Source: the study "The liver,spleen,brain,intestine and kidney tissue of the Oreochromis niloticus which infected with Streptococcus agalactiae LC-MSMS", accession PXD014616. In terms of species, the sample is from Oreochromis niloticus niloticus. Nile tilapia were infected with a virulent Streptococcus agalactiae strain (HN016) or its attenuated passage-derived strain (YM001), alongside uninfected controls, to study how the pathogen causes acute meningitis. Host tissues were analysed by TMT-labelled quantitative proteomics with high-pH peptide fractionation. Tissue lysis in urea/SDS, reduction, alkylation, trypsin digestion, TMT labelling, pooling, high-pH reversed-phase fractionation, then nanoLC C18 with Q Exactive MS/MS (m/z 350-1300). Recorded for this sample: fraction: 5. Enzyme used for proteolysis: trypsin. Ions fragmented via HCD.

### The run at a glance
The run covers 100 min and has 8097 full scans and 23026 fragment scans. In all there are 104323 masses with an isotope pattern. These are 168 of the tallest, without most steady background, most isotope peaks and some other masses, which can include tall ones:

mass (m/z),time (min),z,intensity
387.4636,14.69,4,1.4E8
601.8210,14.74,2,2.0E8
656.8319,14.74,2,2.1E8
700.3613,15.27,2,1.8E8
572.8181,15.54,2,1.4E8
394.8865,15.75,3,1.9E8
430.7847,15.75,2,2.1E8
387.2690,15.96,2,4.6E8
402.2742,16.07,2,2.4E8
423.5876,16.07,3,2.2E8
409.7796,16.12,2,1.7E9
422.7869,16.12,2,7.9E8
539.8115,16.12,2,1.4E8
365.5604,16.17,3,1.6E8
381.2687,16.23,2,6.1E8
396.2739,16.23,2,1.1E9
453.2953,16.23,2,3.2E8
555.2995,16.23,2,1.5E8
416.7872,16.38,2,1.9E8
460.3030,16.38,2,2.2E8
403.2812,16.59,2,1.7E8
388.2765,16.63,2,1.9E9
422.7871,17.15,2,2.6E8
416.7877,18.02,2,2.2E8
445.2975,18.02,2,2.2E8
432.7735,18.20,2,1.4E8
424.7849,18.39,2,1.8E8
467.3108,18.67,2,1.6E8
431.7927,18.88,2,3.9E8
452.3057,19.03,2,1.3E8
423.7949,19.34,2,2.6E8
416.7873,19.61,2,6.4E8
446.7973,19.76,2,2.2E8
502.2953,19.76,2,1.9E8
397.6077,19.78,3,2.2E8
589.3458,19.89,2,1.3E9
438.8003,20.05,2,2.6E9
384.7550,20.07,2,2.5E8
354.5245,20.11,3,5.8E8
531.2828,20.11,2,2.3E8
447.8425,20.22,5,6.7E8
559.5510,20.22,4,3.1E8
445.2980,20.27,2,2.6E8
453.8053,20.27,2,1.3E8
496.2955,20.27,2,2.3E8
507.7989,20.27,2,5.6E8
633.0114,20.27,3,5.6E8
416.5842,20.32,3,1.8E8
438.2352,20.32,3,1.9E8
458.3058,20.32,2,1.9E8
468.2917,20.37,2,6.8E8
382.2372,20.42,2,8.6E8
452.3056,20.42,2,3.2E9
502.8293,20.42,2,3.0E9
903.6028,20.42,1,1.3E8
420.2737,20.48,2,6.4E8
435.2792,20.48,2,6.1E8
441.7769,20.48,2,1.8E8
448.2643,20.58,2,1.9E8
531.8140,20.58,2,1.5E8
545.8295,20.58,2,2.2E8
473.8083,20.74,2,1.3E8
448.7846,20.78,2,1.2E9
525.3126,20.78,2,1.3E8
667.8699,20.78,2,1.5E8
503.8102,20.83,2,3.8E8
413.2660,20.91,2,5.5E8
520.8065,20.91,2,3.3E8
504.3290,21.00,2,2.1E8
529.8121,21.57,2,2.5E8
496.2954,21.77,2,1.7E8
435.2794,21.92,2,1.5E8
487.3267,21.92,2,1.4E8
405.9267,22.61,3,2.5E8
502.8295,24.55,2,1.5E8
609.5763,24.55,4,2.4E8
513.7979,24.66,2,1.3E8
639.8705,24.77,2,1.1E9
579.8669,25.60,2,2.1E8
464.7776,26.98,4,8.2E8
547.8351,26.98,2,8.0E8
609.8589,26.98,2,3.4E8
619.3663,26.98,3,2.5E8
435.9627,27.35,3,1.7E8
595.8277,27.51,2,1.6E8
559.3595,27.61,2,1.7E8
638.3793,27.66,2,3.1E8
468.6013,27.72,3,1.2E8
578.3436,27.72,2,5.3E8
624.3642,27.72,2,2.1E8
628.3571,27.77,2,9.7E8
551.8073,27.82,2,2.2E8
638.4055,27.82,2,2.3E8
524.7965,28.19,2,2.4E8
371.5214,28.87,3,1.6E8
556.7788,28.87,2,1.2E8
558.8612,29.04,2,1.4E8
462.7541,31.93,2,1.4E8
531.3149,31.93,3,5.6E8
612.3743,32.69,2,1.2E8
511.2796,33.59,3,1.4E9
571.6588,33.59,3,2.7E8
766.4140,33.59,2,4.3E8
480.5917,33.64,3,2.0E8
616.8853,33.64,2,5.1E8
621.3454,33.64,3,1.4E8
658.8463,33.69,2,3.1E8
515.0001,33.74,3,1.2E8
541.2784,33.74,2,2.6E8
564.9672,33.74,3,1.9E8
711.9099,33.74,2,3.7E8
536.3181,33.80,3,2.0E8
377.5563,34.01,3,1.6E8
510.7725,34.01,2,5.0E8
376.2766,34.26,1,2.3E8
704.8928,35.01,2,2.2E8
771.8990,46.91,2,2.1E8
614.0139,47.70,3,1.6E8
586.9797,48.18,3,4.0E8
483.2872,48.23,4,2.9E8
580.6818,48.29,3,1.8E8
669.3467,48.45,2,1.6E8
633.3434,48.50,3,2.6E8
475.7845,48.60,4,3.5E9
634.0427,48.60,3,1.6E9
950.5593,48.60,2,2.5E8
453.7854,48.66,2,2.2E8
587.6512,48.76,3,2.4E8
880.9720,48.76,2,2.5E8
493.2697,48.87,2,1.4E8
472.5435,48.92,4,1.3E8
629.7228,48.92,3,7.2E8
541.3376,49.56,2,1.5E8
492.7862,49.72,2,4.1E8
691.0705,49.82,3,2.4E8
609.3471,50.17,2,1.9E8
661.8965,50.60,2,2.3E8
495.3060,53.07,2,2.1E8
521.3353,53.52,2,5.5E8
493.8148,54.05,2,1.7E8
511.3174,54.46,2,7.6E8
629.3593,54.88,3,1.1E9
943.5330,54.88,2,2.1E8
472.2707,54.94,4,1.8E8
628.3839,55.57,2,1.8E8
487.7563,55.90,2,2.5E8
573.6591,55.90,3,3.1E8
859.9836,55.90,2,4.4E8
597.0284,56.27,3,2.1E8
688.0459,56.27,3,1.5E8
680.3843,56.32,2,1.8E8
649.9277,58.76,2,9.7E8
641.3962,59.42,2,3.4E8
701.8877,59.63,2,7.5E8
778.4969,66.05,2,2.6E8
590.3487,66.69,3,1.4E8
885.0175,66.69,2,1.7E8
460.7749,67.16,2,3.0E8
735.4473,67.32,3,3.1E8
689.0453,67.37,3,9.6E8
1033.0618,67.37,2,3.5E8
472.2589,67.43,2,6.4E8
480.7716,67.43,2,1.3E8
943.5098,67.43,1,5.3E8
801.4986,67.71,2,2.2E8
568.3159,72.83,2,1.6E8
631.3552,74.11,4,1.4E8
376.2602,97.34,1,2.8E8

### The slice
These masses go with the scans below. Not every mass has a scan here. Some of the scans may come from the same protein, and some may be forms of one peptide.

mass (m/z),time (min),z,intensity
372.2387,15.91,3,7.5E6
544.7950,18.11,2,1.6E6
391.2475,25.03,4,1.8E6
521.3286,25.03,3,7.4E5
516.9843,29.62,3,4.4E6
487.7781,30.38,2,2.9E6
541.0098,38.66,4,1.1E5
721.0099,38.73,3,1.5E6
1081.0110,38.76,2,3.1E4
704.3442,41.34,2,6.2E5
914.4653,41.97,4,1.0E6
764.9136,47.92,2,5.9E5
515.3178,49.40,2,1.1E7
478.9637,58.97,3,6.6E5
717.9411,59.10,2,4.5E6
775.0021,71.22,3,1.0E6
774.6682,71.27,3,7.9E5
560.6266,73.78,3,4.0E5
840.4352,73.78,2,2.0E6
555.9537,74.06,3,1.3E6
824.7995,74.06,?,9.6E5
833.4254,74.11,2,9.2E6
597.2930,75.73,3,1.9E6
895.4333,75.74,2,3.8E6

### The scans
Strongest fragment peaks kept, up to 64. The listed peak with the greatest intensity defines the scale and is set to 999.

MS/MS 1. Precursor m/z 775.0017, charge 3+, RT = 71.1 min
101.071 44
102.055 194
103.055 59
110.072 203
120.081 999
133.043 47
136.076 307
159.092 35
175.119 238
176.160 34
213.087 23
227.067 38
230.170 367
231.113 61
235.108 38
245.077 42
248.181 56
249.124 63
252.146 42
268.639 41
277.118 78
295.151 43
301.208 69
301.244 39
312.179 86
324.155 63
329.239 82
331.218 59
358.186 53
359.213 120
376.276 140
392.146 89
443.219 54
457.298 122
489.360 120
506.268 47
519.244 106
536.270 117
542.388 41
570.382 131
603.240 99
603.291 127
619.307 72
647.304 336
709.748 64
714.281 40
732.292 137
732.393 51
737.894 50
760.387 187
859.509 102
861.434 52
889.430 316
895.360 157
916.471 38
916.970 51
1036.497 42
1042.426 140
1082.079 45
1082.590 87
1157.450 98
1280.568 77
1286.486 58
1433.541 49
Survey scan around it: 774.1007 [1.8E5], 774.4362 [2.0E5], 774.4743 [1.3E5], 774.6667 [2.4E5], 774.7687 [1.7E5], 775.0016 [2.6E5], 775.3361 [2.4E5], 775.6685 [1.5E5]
Fragment assignments:
| m/z | ion |
|---|---|
| 120.08 | Imm-F |
| 230.17 | intact tag |
| 647.30 | b_3 |
| 889.43 | b_5 |
| 136.08 | Imm-Y |
| 175.12 | y_1 |
| 110.07 | Imm-H |
| 102.06 | Imm-E |
| 760.39 | b_4 |
| 895.36 | y_6 |
| 1042.43 | y_7 |
| 732.29 | y_5 |
| 359.21 | b_1 |
| 519.24 | b_2 |
| 1157.45 | y_8 |
| 392.15 | int(FED) |
| 312.18 | y_2 |
| 277.12 | int(EF) |
| 1280.57 | b_8 |
| 619.31 | a_3 |
| 249.12 | int(EF-28) |
| 331.22 | a_1 |
| 1286.49 | y_9 |
| 443.22 | y_3 |
| 861.43 | a_5 |
| 732.39 | a_4 |
| 133.04 | Imm-C(cam) |
| 101.07 | Imm-Q |
| 295.15 | y_2-17 |
| 1036.50 | b_6 |
| 245.08 | int(ED) |
| 714.28 | y_5-18 |
| 227.07 | int(ED-18) |
Proposed peptide: (tmt)-EC(cam)QLEFEDFYEC(cam)MHR selected as M+1
Confidence in the match: 0.99

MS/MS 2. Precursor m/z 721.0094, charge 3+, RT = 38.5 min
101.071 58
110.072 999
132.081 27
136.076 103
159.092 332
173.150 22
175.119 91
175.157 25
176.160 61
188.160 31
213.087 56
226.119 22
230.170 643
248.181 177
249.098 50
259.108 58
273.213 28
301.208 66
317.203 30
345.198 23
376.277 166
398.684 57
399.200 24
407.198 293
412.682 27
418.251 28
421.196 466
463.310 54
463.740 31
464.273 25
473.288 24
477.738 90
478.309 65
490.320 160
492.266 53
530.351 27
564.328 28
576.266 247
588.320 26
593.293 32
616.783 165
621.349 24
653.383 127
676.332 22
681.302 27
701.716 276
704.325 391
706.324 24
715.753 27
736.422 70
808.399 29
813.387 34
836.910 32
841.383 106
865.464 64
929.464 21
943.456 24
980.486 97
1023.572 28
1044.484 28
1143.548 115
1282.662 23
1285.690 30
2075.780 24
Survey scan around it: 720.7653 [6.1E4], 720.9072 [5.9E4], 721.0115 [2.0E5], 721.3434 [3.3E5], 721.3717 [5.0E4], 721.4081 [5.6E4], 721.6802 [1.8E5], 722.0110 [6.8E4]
Fragment assignments:
| m/z | ion |
|---|---|
| 110.07 | Imm-H |
| 230.17 | intact tag |
| 421.20 | b_5^2 |
| 704.33 | b_4 |
| 576.27 | b_3 |
| 376.28 | y_1 |
| 616.78 | b_8^2 |
| 490.32 | y_2 |
| 653.38 | y_3 |
| 1143.55 | y_7-64 |
| 841.38 | b_5 |
| 136.08 | Imm-Y |
| 980.49 | y_6-64 |
| 477.74 | b_6^2 |
| 736.42 | y_4-64 |
| 301.21 | b_1 |
| 865.46 | y_5-64 |
| 101.07 | Imm-Q |
| 813.39 | a_5 |
| 273.21 | a_1 |
| 1044.48 | y_6 |
| 681.30 | b_9^2 |
| 412.68 | b_5-17^2 |
| 676.33 | a_4 |
| 929.46 | y_5 |
Proposed peptide: (tmt)-AC(cam)DQHLYDEM(ox)YNK(tmt)
Confidence in the match: 0.99

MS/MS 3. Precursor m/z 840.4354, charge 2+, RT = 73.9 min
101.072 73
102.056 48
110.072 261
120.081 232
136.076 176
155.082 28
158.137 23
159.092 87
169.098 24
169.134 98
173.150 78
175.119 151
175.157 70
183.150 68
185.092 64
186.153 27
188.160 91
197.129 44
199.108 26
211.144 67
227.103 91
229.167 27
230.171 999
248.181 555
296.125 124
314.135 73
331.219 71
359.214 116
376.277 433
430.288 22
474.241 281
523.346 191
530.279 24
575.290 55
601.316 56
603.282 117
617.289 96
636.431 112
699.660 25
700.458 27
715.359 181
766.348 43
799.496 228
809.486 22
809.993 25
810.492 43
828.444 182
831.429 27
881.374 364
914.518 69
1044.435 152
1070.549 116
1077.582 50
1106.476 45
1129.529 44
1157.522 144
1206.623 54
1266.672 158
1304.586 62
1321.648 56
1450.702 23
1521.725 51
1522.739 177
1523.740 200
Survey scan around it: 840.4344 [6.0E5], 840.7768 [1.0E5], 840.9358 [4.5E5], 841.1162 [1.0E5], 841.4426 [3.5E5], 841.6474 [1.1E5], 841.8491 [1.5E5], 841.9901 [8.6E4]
Fragment assignments:
| m/z | ion |
|---|---|
| 230.17 | intact tag |
| 376.28 | y_1 |
| 881.37 | b_5 |
| 474.24 | b_2 |
| 120.08 | Imm-F |
| 799.50 | y_4 |
| 523.35 | y_2 |
| 136.08 | Imm-Y |
| 1044.44 | b_6 |
| 1157.52 | b_7 |
| 603.28 | b_3 |
| 359.21 | b_1 |
| 636.43 | y_3 |
| 331.22 | a_1 |
| 914.52 | y_5 |
| 1304.59 | b_8 |
| 1321.65 | y_8 |
| 575.29 | a_3 |
| 1206.62 | y_7 |
| 1077.58 | y_6 |
| 102.06 | Imm-E |
| 1129.53 | a_7 |
| 766.35 | b_4 |
| 831.43 | precursor-18^2 |
Proposed peptide: (tmt)-EDEYDYLFK(tmt)
Confidence in the match: 0.99

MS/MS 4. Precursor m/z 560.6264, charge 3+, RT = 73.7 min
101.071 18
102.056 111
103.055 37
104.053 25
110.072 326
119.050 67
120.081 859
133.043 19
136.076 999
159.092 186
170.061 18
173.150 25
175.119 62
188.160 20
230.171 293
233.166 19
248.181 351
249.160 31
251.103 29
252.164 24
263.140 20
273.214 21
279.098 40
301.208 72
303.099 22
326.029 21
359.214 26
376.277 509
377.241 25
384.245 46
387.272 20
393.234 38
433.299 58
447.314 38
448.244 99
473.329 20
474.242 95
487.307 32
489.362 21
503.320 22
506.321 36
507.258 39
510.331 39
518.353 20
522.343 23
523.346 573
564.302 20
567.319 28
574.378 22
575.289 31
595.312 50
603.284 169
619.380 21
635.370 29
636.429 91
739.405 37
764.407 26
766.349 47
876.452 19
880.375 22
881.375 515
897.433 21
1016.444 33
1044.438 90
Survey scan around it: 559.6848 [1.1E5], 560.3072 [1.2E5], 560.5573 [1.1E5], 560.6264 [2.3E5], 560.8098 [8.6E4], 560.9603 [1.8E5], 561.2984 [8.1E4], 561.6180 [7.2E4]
Same neutral mass as scan 3, in a different charge state and at about the same time. The peaks in common include scan 3's b_2, b_3, b_4, b_5, b_6, y_1, y_2 and y_3.
Fragment assignments:
| m/z | ion |
|---|---|
| 136.08 | Imm-Y |
| 120.08 | Imm-F |
| 523.35 | y_2 |
| 881.38 | b_5 |
| 376.28 | y_1 |
| 230.17 | intact tag |
| 603.28 | b_3 |
| 102.06 | Imm-E |
| 474.24 | b_2 |
| 636.43 | y_3 |
| 1044.44 | b_6 |
| 766.35 | b_4 |
| 279.10 | int(YD) |
| 506.32 | y_2-17 |
| 1016.44 | a_6 |
| 575.29 | a_3 |
| 251.10 | int(YD-28) |
| 359.21 | b_1 |
Proposed peptide: (tmt)-EDEYDYLFK(tmt)
Confidence in the match: 0.99

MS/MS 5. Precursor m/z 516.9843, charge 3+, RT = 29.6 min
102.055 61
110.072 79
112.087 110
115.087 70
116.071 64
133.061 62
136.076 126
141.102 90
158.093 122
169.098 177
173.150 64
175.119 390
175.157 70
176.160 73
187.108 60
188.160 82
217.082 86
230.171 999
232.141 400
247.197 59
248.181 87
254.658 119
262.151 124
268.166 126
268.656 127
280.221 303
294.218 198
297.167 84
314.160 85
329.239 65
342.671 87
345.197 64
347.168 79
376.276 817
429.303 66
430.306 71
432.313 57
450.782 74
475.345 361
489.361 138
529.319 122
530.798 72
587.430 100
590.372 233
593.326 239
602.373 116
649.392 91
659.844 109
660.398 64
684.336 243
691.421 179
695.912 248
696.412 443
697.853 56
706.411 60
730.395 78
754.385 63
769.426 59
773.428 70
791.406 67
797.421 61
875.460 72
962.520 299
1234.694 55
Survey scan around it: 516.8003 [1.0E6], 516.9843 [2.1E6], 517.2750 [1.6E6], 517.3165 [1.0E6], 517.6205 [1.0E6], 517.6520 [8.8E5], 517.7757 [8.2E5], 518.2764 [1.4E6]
Fragment assignments:
| m/z | ion |
|---|---|
| 230.17 | intact tag |
| 376.28 | y_1 |
| 962.52 | y_6 |
| 294.22 | b_1^2 |
| 489.36 | y_2 |
| 587.43 | b_1 |
| 649.39 | y_3 |
| 450.78 | b_4^2 |
| 530.80 | b_5^2 |
| 102.06 | Imm-E |
Proposed peptide: (tmt)-K(tmt)PSEC(cam)LK(tmt)
Confidence in the match: 0.95

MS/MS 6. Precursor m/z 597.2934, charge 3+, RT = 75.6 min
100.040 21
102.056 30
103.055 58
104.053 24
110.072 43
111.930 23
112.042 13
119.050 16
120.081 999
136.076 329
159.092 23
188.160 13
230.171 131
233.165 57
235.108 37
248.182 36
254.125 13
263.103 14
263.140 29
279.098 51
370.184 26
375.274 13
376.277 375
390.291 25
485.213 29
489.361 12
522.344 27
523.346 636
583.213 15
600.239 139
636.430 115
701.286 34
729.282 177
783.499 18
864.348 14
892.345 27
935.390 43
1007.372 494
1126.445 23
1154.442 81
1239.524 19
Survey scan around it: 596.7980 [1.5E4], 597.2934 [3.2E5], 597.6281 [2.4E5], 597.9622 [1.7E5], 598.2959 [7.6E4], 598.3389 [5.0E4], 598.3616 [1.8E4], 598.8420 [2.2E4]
Fragment assignments:
| m/z | ion |
|---|---|
| 120.08 | Imm-F |
| 523.35 | y_2 |
| 1007.37 | b_8 |
| 376.28 | y_1 |
| 136.08 | Imm-Y |
| 729.28 | b_6 |
| 600.24 | b_5 |
| 230.17 | intact tag |
| 636.43 | y_3 |
| 1154.44 | b_9 |
| 279.10 | int(YD) |
| 235.11 | int(DF-28) |
| 701.29 | a_6 |
| 102.06 | Imm-E |
| 485.21 | b_4 |
| 892.35 | b_7 |
| 370.18 | b_3 |
| 1126.45 | a_9 |
| 100.04 | b_1 |
| 783.50 | y_4 |
| 583.21 | b_5-17 |
| 864.35 | a_7 |
| 263.10 | int(DF) |
Proposed peptide: (ac)-GNRDDEYDFLFK(tmt)
Confidence in the match: 0.99

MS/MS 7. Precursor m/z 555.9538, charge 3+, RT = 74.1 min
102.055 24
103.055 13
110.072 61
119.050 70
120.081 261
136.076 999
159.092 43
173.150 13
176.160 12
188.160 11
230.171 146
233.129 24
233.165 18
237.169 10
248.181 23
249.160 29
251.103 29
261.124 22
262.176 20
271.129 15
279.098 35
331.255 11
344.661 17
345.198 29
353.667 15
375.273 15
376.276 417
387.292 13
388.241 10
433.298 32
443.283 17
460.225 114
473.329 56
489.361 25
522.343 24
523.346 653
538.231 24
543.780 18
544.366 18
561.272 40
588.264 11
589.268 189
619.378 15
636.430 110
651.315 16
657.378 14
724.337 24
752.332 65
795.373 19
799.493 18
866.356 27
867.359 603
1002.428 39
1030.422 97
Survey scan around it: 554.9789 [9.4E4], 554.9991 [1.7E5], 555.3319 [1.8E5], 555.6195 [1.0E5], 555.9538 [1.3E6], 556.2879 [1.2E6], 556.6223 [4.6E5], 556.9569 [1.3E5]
Fragment assignments:
| m/z | ion |
|---|---|
| 136.08 | Imm-Y |
| 523.35 | y_2 |
| 867.36 | b_5 |
| 376.28 | y_1 |
| 120.08 | Imm-F |
| 589.27 | b_3 |
| 230.17 | intact tag |
| 460.23 | b_2 |
| 636.43 | y_3 |
| 1030.42 | b_6 |
| 752.33 | b_4 |
| 561.27 | a_3 |
| 1002.43 | a_6 |
| 279.10 | int(YD) |
| 251.10 | int(YD-28) |
| 345.20 | b_1 |
| 102.06 | Imm-E |
| 724.34 | a_4 |
| 262.18 | y_2^2 |
| 799.49 | y_4 |
Proposed peptide: (tmt)-DDEYDYLFK(tmt)
Confidence in the match: 0.99

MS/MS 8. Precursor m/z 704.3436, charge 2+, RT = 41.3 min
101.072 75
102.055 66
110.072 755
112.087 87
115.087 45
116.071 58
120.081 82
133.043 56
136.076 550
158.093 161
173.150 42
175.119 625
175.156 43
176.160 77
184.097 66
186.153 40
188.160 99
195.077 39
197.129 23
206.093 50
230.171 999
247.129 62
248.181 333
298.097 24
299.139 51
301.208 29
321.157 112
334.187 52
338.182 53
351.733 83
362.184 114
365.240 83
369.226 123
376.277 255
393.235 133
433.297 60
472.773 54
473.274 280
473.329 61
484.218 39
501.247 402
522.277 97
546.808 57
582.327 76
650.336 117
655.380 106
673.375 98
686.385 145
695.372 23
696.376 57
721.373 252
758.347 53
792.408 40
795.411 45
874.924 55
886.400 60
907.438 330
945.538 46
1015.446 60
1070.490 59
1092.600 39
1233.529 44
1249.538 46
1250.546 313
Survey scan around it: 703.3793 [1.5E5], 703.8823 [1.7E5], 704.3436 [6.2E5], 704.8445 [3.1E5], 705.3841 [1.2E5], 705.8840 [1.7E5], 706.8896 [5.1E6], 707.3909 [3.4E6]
Fragment assignments:
| m/z | ion |
|---|---|
| 230.17 | intact tag |
| 175.12 | y_1 |
| 136.08 | Imm-Y |
| 501.25 | y_3 |
| 907.44 | b_6 |
| 721.37 | b_4 |
| 158.09 | y_1-17 |
| 393.24 | b_1 |
| 650.34 | b_3 |
| 321.16 | y_2-17 |
| 522.28 | b_2 |
| 112.09 | Imm-R-17 |
| 365.24 | a_1 |
| 101.07 | Imm-Q |
| 102.06 | Imm-E |
| 886.40 | y_7 |
| 1015.45 | y_8 |
| 338.18 | y_2 |
| 758.35 | y_6 |
| 792.41 | b_5 |
| 484.22 | y_3-17 |
Proposed peptide: (tmt)-YEQAADYYR
Confidence in the match: 0.99

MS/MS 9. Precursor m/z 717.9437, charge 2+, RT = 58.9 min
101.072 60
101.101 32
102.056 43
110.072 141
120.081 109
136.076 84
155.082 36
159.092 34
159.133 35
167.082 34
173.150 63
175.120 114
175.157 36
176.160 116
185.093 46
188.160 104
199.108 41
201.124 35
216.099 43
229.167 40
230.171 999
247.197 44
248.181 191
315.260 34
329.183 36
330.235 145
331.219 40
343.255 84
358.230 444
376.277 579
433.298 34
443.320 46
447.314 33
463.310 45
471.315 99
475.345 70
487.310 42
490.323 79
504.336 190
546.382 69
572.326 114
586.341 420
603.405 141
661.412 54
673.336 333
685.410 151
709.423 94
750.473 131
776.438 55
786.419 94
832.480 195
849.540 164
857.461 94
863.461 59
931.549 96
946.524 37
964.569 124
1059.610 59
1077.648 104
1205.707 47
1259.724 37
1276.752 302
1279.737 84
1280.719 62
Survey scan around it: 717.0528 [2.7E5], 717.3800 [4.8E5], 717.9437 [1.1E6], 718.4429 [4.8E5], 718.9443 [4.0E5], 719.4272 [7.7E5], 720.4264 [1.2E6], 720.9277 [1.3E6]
Fragment assignments:
| m/z | ion |
|---|---|
| 230.17 | intact tag |
| 376.28 | y_1 |
| 358.23 | b_1 |
| 586.34 | b_3 |
| 832.48 | b_5 |
| 504.34 | y_2 |
| 849.54 | y_5 |
| 685.41 | b_4 |
| 330.24 | a_1 |
| 603.41 | y_3 |
| 750.47 | y_4 |
| 964.57 | y_6 |
| 120.08 | Imm-F |
| 1077.65 | y_7 |
| 471.32 | b_2 |
| 931.55 | b_6 |
| 709.42 | precursor-17^2 |
| 101.07 | Imm-Q |
| 1059.61 | b_7 |
| 443.32 | a_2 |
| 487.31 | y_2-17 |
Proposed peptide: (tmt)-QIDVFVQK(tmt)
Confidence in the match: 0.99
Probable co-eluting peptide: (tmt)-DGGVDIATTNLSDDAVK(tmt) [z=3] - y_2 475.35, y_3 546.38, y_4 661.41, b_5 673.34, y_5 776.44, b_6 786.42, b_7 857.46

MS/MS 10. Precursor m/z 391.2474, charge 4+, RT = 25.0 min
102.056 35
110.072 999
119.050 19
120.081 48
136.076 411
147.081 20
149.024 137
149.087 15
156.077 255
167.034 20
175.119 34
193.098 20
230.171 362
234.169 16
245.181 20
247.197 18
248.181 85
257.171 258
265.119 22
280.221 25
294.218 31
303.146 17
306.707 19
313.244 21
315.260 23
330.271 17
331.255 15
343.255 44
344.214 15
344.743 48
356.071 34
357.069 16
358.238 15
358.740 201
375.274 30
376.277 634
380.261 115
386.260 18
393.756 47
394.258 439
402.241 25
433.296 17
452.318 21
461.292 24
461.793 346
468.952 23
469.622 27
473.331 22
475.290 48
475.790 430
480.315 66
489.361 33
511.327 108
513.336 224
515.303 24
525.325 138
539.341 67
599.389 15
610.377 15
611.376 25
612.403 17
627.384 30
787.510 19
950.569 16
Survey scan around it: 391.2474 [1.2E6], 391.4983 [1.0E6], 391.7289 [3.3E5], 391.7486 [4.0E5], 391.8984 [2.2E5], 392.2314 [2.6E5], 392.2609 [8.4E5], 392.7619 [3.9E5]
Fragment assignments:
| m/z | ion |
|---|---|
| 110.07 | Imm-H |
| 376.28 | y_1 |
| 394.26 | b_3^2 |
| 475.79 | b_4^2 |
| 136.08 | Imm-Y |
| 230.17 | intact tag |
| 257.17 | y_2^2 |
| 513.34 | y_2 |
| 358.74 | b_2^2 |
| 525.33 | b_5^2 |
| 102.06 | Imm-E |
| 294.22 | b_1^2 |
| 306.71 | y_3^2 |
| 787.51 | b_3 |
| 612.40 | y_3 |
| 950.57 | b_4 |
Proposed peptide: (tmt)-K(tmt)EAYVHK(tmt)
Confidence in the match: 0.99

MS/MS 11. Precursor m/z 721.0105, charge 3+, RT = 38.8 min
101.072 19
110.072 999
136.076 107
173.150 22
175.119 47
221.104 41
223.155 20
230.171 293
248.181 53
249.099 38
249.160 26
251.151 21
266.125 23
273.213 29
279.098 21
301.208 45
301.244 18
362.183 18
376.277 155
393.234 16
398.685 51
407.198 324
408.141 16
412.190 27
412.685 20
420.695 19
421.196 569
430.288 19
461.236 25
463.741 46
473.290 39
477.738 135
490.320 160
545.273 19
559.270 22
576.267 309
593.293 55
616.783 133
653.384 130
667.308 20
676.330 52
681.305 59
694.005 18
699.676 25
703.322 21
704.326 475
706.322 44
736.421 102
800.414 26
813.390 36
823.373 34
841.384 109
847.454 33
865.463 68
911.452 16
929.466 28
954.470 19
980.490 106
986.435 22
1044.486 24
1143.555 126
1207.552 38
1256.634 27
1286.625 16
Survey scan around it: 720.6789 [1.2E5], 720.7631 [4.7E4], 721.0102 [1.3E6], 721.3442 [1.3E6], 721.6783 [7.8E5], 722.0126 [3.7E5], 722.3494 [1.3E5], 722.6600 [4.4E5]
The same precursor as scan 2 and at about the same time. Recurring here: scan 2's b_6^2, b_8^2, b_9^2, y_1, y_2, y_3, y_5 and y_6.
Fragment assignments:
| m/z | ion |
|---|---|
| 110.07 | Imm-H |
| 421.20 | b_5^2 |
| 704.33 | b_4 |
| 576.27 | b_3 |
| 230.17 | intact tag |
| 490.32 | y_2 |
| 376.28 | y_1 |
| 477.74 | b_6^2 |
| 616.78 | b_8^2 |
| 653.38 | y_3 |
| 1143.56 | y_7-64 |
| 841.38 | b_5 |
| 136.08 | Imm-Y |
| 980.49 | y_6-64 |
| 736.42 | y_4-64 |
| 865.46 | y_5-64 |
| 681.31 | b_9^2 |
| 676.33 | a_4 |
| 301.21 | b_1 |
| 473.29 | y_2-17 |
| 1207.55 | y_7 |
| 813.39 | a_5 |
| 823.37 | b_5-18 |
| 273.21 | a_1 |
| 929.47 | y_5 |
| 1256.63 | y_8-64 |
| 412.19 | b_5-18^2 |
| 800.41 | y_4 |
| 461.24 | b_2 |
| 699.68 | precursor-64^3 |
| 1044.49 | y_6 |
| 266.13 | int(QH) |
| 559.27 | b_7^2 |
| 251.15 | int(HL) |
| 279.10 | int(YD) |
| 412.69 | b_5-17^2 |
| 223.16 | int(HL-28) |
| 954.47 | b_6 |
| 101.07 | Imm-Q |
| 911.45 | y_5-18 |
| 408.14 | int(YDE) |
Proposed peptide: (tmt)-AC(cam)DQHLYDEM(ox)YNK(tmt)
Confidence in the match: 0.99

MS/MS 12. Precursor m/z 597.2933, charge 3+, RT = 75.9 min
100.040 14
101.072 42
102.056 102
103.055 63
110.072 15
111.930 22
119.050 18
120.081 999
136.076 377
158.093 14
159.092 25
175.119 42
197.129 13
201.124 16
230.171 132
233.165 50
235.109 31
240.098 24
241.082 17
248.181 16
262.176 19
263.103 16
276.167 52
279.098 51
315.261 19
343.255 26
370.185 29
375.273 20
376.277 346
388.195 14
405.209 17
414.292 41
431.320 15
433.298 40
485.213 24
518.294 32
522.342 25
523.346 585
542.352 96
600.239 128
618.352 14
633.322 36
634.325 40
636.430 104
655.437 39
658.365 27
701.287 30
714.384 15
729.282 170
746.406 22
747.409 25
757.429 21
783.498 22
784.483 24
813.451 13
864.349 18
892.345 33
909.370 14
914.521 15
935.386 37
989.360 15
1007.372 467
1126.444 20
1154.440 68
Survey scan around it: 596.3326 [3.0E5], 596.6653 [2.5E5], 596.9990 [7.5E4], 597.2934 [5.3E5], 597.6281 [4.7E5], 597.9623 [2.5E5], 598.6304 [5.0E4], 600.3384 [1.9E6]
The same precursor as scan 6 and at about the same time. The peaks in common include scan 6's b_6, b_7, b_8, b_9, y_1, y_2, y_3 and y_4.
Fragment assignments:
| m/z | ion |
|---|---|
| 120.08 | Imm-F |
| 523.35 | y_2 |
| 1007.37 | b_8 |
| 136.08 | Imm-Y |
| 376.28 | y_1 |
| 729.28 | b_6 |
| 230.17 | intact tag |
| 600.24 | b_5 |
| 636.43 | y_3 |
| 102.06 | Imm-E |
| 1154.44 | b_9 |
| 279.10 | int(YD) |
| 892.35 | b_7 |
| 235.11 | int(DF-28) |
| 701.29 | a_6 |
| 370.19 | b_3 |
| 485.21 | b_4 |
| 783.50 | y_4 |
| 1126.44 | a_9 |
| 262.18 | y_2^2 |
| 864.35 | a_7 |
| 263.10 | int(DF) |
| 989.36 | b_8-18 |
| 100.04 | b_1 |
Proposed peptide: (ac)-GNRDDEYDFLFK(tmt)
Confidence in the match: 0.99
Probable co-eluting peptide: (tmt)-IAQLEEQLDIETR [z=3] - y_1 175.12, y_2 276.17, y_3 405.21, b_2 414.29, y_4 518.29, b_3 542.35, y_5 633.32, b_4 655.44, y_6 746.41, b_5 784.48

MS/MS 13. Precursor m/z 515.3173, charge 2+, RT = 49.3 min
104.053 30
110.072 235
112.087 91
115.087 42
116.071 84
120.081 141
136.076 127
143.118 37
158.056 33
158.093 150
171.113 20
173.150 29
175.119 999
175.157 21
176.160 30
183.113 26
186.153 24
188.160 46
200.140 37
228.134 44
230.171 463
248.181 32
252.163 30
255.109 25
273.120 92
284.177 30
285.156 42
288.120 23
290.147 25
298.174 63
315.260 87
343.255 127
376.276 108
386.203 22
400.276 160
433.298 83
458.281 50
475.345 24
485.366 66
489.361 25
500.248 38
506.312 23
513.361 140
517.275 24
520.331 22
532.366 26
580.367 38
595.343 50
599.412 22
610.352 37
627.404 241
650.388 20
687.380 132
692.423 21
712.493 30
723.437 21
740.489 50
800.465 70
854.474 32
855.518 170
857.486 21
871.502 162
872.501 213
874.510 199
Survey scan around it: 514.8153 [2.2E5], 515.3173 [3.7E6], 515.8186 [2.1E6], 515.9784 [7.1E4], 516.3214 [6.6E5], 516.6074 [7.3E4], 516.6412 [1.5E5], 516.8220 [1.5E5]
Fragment assignments:
| m/z | ion |
|---|---|
| 175.12 | y_1 |
| 230.17 | intact tag |
| 627.40 | b_4 |
| 855.52 | b_6 |
| 400.28 | b_2 |
| 158.09 | y_1-17 |
| 513.36 | b_3 |
| 687.38 | y_6 |
| 343.26 | b_1 |
| 273.12 | y_2-17 |
| 112.09 | Imm-R-17 |
| 315.26 | a_1 |
| 485.37 | a_3 |
| 740.49 | b_5 |
| 228.13 | int(IN) |
| 285.16 | int(GIN) |
| 500.25 | y_4-17 |
| 143.12 | int(GI-28) |
| 200.14 | int(IN-28) |
| 712.49 | a_5 |
| 290.15 | y_2 |
| 517.28 | y_4 |
| 506.31 | precursor-18^2 |
| 386.20 | y_3-17 |
| 599.41 | a_4 |
| 171.11 | int(GI) |
Proposed peptide: (tmt)-LGINLDR
Confidence in the match: 0.99

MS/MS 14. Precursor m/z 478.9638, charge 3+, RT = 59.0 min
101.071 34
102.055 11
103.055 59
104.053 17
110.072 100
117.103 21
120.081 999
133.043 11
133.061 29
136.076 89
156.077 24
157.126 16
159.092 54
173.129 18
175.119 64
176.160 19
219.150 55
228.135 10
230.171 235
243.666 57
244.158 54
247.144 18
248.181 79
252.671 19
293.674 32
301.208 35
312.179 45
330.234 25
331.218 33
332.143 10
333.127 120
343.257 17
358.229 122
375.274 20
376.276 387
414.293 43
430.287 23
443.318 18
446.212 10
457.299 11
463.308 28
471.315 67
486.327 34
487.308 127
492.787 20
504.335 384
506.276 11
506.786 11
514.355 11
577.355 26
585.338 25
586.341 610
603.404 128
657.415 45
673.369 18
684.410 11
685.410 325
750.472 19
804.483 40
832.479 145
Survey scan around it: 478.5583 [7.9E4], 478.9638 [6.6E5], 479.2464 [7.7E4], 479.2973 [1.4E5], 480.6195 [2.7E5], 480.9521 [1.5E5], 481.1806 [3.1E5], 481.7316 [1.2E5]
Same neutral mass as scan 9, at another charge and at about the same time. Shared peaks include that scan's b_2, b_3, b_4, b_5, y_1, y_2, y_3 and y_4.
Fragment assignments:
| m/z | ion |
|---|---|
| 120.08 | Imm-F |
| 586.34 | b_3 |
| 376.28 | y_1 |
| 504.34 | y_2 |
| 685.41 | b_4 |
| 230.17 | intact tag |
| 832.48 | b_5 |
| 603.40 | y_3 |
| 487.31 | y_2-17 |
| 358.23 | b_1 |
| 471.32 | b_2 |
| 219.15 | int(VF-28) |
| 244.16 | y_2-17^2 |
| 657.42 | a_4 |
| 804.48 | a_5 |
| 486.33 | y_2-18 |
| 101.07 | Imm-Q |
| 330.23 | a_1 |
| 750.47 | y_4 |
| 252.67 | y_2^2 |
| 443.32 | a_2 |
| 247.14 | int(VF) |
| 228.14 | int(VQ) |
Proposed peptide: (tmt)-QIDVFVQK(tmt)
Confidence in the match: 0.99

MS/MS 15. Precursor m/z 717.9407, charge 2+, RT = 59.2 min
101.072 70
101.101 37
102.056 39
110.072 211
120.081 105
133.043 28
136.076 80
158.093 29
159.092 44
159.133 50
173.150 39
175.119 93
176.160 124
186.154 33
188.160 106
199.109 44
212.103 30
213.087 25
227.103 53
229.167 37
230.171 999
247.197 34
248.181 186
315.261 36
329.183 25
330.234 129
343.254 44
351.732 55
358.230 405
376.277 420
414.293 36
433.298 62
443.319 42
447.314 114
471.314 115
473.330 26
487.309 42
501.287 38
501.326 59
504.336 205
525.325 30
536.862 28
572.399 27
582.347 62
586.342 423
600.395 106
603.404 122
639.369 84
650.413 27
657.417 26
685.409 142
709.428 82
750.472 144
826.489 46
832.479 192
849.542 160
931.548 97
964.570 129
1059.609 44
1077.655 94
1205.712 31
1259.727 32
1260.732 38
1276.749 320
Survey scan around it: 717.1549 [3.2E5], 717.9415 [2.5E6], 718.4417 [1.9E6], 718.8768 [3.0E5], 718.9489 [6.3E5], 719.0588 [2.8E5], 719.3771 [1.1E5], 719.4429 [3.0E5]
Same neutral mass as scan 14, at another charge and at about the same time. Recurring here: that scan's b_2, b_3, b_4, b_5, y_1, y_2, y_3 and y_4.
Fragment assignments:
| m/z | ion |
|---|---|
| 230.17 | intact tag |
| 586.34 | b_3 |
| 376.28 | y_1 |
| 358.23 | b_1 |
| 504.34 | y_2 |
| 832.48 | b_5 |
| 849.54 | y_5 |
| 750.47 | y_4 |
| 685.41 | b_4 |
| 330.23 | a_1 |
| 964.57 | y_6 |
| 603.40 | y_3 |
| 471.31 | b_2 |
| 120.08 | Imm-F |
| 931.55 | b_6 |
| 1077.66 | y_7 |
| 709.43 | precursor-17^2 |
| 101.07 | Imm-Q |
| 1059.61 | b_7 |
| 487.31 | y_2-17 |
| 443.32 | a_2 |
| 657.42 | a_4 |
Proposed peptide: (tmt)-QIDVFVQK(tmt)
Confidence in the match: 0.99

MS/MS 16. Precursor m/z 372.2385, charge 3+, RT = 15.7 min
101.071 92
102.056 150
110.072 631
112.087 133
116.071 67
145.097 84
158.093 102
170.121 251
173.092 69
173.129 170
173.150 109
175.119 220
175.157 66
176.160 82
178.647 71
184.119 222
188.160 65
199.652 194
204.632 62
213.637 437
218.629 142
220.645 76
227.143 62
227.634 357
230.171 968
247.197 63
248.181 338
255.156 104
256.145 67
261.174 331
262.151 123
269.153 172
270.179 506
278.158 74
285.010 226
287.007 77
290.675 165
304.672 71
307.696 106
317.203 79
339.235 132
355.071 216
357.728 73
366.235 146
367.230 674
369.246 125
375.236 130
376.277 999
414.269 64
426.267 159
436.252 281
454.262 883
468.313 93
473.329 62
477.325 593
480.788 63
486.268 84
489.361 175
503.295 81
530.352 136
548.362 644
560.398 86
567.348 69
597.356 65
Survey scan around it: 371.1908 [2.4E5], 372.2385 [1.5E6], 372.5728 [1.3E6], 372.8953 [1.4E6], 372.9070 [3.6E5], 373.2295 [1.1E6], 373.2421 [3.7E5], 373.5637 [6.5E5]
Fragment assignments: none
Proposed peptide: unassigned

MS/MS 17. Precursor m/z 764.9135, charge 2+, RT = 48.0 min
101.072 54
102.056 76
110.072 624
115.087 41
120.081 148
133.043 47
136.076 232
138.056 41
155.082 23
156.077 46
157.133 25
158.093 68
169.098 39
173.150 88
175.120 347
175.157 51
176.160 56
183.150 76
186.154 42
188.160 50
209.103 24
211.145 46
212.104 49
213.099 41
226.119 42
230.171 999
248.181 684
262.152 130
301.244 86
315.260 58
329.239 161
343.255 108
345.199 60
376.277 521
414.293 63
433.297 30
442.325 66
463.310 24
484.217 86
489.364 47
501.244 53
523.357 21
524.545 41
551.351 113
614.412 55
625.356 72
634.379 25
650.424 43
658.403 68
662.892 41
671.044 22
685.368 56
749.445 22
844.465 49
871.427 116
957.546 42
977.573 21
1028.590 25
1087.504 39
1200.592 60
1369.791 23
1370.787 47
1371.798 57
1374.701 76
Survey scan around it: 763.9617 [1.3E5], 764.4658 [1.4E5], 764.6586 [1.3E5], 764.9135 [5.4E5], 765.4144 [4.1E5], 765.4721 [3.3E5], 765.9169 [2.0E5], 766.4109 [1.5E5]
Fragment assignments:
| m/z | ion |
|---|---|
| 230.17 | intact tag |
| 175.12 | y_1 |
| 329.24 | b_1 |
| 871.43 | y_8 |
| 484.22 | y_4-17 |
| 301.24 | a_1 |
| 102.06 | Imm-E |
| 158.09 | y_1-17 |
| 658.40 | b_4 |
| 442.33 | b_2 |
| 1200.59 | y_11 |
| 685.37 | y_6 |
| 501.24 | y_4 |
| 844.47 | b_6 |
| 957.55 | b_7 |
| 1087.50 | y_10 |
| 1028.59 | b_8 |
Proposed peptide: (tmt)-VLTDGELAPNDR
Confidence in the match: 0.99

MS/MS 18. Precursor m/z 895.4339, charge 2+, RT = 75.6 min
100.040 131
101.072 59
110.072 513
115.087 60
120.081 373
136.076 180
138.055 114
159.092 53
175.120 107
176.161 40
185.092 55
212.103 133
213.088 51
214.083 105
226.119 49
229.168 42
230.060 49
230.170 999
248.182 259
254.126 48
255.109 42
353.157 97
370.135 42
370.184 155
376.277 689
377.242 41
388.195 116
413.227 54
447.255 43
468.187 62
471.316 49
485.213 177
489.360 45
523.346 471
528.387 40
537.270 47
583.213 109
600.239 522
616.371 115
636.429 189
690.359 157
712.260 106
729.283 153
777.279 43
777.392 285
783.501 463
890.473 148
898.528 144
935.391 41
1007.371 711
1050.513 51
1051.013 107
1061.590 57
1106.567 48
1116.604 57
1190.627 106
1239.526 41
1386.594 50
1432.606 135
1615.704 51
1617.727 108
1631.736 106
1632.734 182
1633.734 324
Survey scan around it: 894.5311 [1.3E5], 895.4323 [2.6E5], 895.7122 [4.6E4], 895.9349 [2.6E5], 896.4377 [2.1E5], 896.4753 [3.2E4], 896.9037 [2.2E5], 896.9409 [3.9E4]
Same neutral mass as scan 12, at another charge and at about the same time. The peaks in common include that scan's b_4, b_5, b_6, b_8, y_1, y_2, y_3 and y_4.
Fragment assignments:
| m/z | ion |
|---|---|
| 230.17 | intact tag |
| 1007.37 | b_8 |
| 376.28 | y_1 |
| 600.24 | b_5 |
| 523.35 | y_2 |
| 783.50 | y_4 |
| 120.08 | Imm-F |
| 636.43 | y_3 |
| 136.08 | Imm-Y |
| 485.21 | b_4 |
| 370.18 | b_3 |
| 729.28 | b_6 |
| 898.53 | y_5 |
| 100.04 | b_1 |
| 583.21 | b_5-17 |
| 712.26 | b_6-17 |
| 1190.63 | y_7 |
| 214.08 | b_2 |
| 353.16 | b_3-17 |
| 468.19 | b_4-17 |
| 1061.59 | y_6 |
Proposed peptide: (ac)-GNRDDEYDFLFK(tmt)
Confidence in the match: 0.99

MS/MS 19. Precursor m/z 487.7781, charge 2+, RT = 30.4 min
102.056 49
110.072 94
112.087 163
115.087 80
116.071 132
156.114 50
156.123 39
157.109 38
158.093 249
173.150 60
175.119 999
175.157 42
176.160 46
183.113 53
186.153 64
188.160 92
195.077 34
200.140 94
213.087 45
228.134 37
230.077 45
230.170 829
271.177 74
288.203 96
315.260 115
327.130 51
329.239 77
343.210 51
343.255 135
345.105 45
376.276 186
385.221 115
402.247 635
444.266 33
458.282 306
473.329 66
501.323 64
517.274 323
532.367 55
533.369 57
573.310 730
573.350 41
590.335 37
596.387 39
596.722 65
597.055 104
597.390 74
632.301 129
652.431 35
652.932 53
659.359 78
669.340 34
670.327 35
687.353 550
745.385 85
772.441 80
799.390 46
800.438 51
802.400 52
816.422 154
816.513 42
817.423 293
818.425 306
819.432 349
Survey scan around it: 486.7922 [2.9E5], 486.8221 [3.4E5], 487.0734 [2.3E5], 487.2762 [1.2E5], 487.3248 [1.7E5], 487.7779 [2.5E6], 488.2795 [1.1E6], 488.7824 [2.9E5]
Fragment assignments: none
Proposed peptide: no confident match

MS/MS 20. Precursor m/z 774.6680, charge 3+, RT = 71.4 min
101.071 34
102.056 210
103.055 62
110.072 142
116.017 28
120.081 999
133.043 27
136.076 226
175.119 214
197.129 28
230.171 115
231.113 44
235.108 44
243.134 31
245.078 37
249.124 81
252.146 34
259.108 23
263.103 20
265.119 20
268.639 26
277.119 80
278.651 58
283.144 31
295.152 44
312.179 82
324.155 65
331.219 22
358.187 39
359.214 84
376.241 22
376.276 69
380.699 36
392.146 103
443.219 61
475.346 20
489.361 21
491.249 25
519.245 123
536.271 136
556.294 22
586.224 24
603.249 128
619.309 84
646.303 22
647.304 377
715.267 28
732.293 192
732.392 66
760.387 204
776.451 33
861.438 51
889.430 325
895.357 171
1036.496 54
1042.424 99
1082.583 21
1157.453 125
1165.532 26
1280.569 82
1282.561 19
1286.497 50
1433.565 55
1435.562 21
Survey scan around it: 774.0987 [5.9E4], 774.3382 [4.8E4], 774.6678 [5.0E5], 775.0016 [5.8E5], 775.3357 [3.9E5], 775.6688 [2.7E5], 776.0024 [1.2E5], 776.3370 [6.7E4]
Fragment assignments:
| m/z | ion |
|---|---|
| 120.08 | Imm-F |
| 647.30 | b_3 |
| 889.43 | b_5 |
| 136.08 | Imm-Y |
| 175.12 | y_1 |
| 102.06 | Imm-E |
| 760.39 | b_4 |
| 732.29 | y_5 |
| 895.36 | y_6 |
| 110.07 | Imm-H |
| 603.25 | y_4 |
| 1157.45 | y_8 |
| 519.25 | b_2 |
| 230.17 | intact tag |
| 392.15 | int(FED) |
| 1042.42 | y_7 |
| 619.31 | a_3 |
| 359.21 | b_1 |
| 1280.57 | b_8 |
| 312.18 | y_2 |
| 249.12 | int(EF-28) |
| 277.12 | int(EF) |
| 732.39 | a_4 |
| 443.22 | y_3 |
| 1433.57 | y_10 |
| 1036.50 | b_6 |
| 861.44 | a_5 |
| 1286.50 | y_9 |
| 235.11 | int(DF-28) |
| 295.15 | y_2-17 |
| 245.08 | int(ED) |
| 101.07 | Imm-Q |
| 243.13 | int(LE) |
| 715.27 | y_5-17 |
| 133.04 | Imm-C(cam) |
| 1165.53 | b_7 |
| 491.25 | a_2 |
| 586.22 | y_4-17 |
| 259.11 | int(EF-18) |
| 331.22 | a_1 |
| 263.10 | int(DF) |
Proposed peptide: (tmt)-EC(cam)QLEFEDFYEC(cam)MHR
Confidence in the match: 0.99

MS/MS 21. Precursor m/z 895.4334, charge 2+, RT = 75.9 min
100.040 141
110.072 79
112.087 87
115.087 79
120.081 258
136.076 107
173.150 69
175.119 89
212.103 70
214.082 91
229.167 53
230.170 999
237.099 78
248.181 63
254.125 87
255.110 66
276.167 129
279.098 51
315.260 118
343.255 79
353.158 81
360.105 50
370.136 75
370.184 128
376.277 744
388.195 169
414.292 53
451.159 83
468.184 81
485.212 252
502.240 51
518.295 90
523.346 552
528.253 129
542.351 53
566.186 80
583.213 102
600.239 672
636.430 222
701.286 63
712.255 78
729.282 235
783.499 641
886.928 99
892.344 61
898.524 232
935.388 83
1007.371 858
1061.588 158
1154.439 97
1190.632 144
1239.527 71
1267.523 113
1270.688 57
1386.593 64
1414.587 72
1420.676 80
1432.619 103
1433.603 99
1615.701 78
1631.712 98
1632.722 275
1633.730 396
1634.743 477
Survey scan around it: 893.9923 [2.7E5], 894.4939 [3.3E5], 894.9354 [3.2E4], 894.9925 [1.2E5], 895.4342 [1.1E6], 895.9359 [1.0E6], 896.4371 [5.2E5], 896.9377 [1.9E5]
Same precursor as scan 18 and at about the same time. The peaks in common include scan 18's b_8, y_1, y_2, y_3, y_4, y_5, y_6 and y_7.
Fragment assignments:
| m/z | ion |
|---|---|
| 230.17 | intact tag |
| 1007.37 | b_8 |
| 376.28 | y_1 |
| 600.24 | b_5 |
| 783.50 | y_4 |
| 523.35 | y_2 |
| 120.08 | Imm-F |
| 485.21 | b_4 |
| 729.28 | b_6 |
| 898.52 | y_5 |
| 636.43 | y_3 |
| 1061.59 | y_6 |
| 1190.63 | y_7 |
| 100.04 | b_1 |
| 370.18 | b_3 |
| 1267.52 | b_10 |
| 136.08 | Imm-Y |
| 583.21 | b_5-17 |
| 886.93 | precursor-17^2 |
| 1154.44 | b_9 |
| 214.08 | b_2 |
| 112.09 | Imm-R-17 |
| 468.18 | b_4-17 |
| 353.16 | b_3-17 |
| 1420.68 | y_9 |
| 712.26 | b_6-17 |
| 1414.59 | b_11 |
| 1239.53 | a_10 |
| 1386.59 | a_11 |
| 701.29 | a_6 |
| 892.34 | b_7 |
| 279.10 | int(YD) |
| 360.11 | int(DDE) |
Proposed peptide: (ac)-GNRDDEYDFLFK(tmt)
Confidence in the match: 0.99

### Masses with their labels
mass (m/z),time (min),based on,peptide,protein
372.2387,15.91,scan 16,not assigned,-
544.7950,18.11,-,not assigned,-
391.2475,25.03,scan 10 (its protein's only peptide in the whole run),(tmt)-K(tmt)EAYVHK(tmt),MAGOHB (rests on one peptide)
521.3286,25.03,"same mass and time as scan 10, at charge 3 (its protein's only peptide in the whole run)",(tmt)-K(tmt)EAYVHK(tmt),MAGOHB (rests on one peptide)
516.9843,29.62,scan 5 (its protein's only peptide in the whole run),(tmt)-K(tmt)PSEC(cam)LK(tmt),COA5 (rests on one peptide)
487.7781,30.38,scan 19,not assigned,-
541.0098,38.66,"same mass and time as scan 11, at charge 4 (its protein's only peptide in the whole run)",(tmt)-AC(cam)DQHLYDEM(ox)YNK(tmt),DELTA-sagatoxin-Srs1a (A0A669CK02) (rests on one peptide)
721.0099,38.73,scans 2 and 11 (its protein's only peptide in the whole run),(tmt)-AC(cam)DQHLYDEM(ox)YNK(tmt),DELTA-sagatoxin-Srs1a (A0A669CK02) (rests on one peptide)
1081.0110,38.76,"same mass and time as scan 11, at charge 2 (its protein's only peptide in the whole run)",(tmt)-AC(cam)DQHLYDEM(ox)YNK(tmt),DELTA-sagatoxin-Srs1a (A0A669CK02) (rests on one peptide)
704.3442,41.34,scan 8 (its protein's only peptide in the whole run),(tmt)-YEQAADYYR,NAPA (rests on one peptide)
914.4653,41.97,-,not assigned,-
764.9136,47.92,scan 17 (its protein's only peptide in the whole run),(tmt)-VLTDGELAPNDR,TUT4 (rests on one peptide)
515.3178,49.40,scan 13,(tmt)-LGINLDR,NDUFS5
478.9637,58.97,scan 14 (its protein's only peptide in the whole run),(tmt)-QIDVFVQK(tmt),bhmt (rests on one peptide)
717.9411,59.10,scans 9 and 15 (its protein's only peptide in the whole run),(tmt)-QIDVFVQK(tmt),bhmt (rests on one peptide)
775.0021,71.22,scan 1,(tmt)-EC(cam)QLEFEDFYEC(cam)MHR selected as M+1,NDUFS5
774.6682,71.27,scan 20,(tmt)-EC(cam)QLEFEDFYEC(cam)MHR,NDUFS5
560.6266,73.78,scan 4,(tmt)-EDEYDYLFK(tmt),a variant or close relative of small monomeric GTPase (I3J2U4)
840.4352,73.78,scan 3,(tmt)-EDEYDYLFK(tmt),a variant or close relative of small monomeric GTPase (I3J2U4)
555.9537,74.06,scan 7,(tmt)-DDEYDYLFK(tmt),a variant or close relative of small monomeric GTPase (I3J2U4)
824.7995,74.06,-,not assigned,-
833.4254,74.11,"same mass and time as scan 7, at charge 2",(tmt)-DDEYDYLFK(tmt),a variant or close relative of small monomeric GTPase (I3J2U4)
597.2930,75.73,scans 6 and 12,(ac)-GNRDDEYDFLFK(tmt),small monomeric GTPase (I3J2U4)
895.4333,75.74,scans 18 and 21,(ac)-GNRDDEYDFLFK(tmt),small monomeric GTPase (I3J2U4)

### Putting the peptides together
- Scans 1, 13 and 20: 2 peptides of NADH dehydrogenase [ubiquinone] iron-sulfur protein 5 (NDUFS5, A0A669BUV3). These scans cover residues 10-16 and 55-69 of its 106 residues.
- Scans 3, 4, 6, 7, 12, 18 and 21: 3 peptides of small monomeric GTPase (LOC100697758, I3J2U4) or of its close relatives.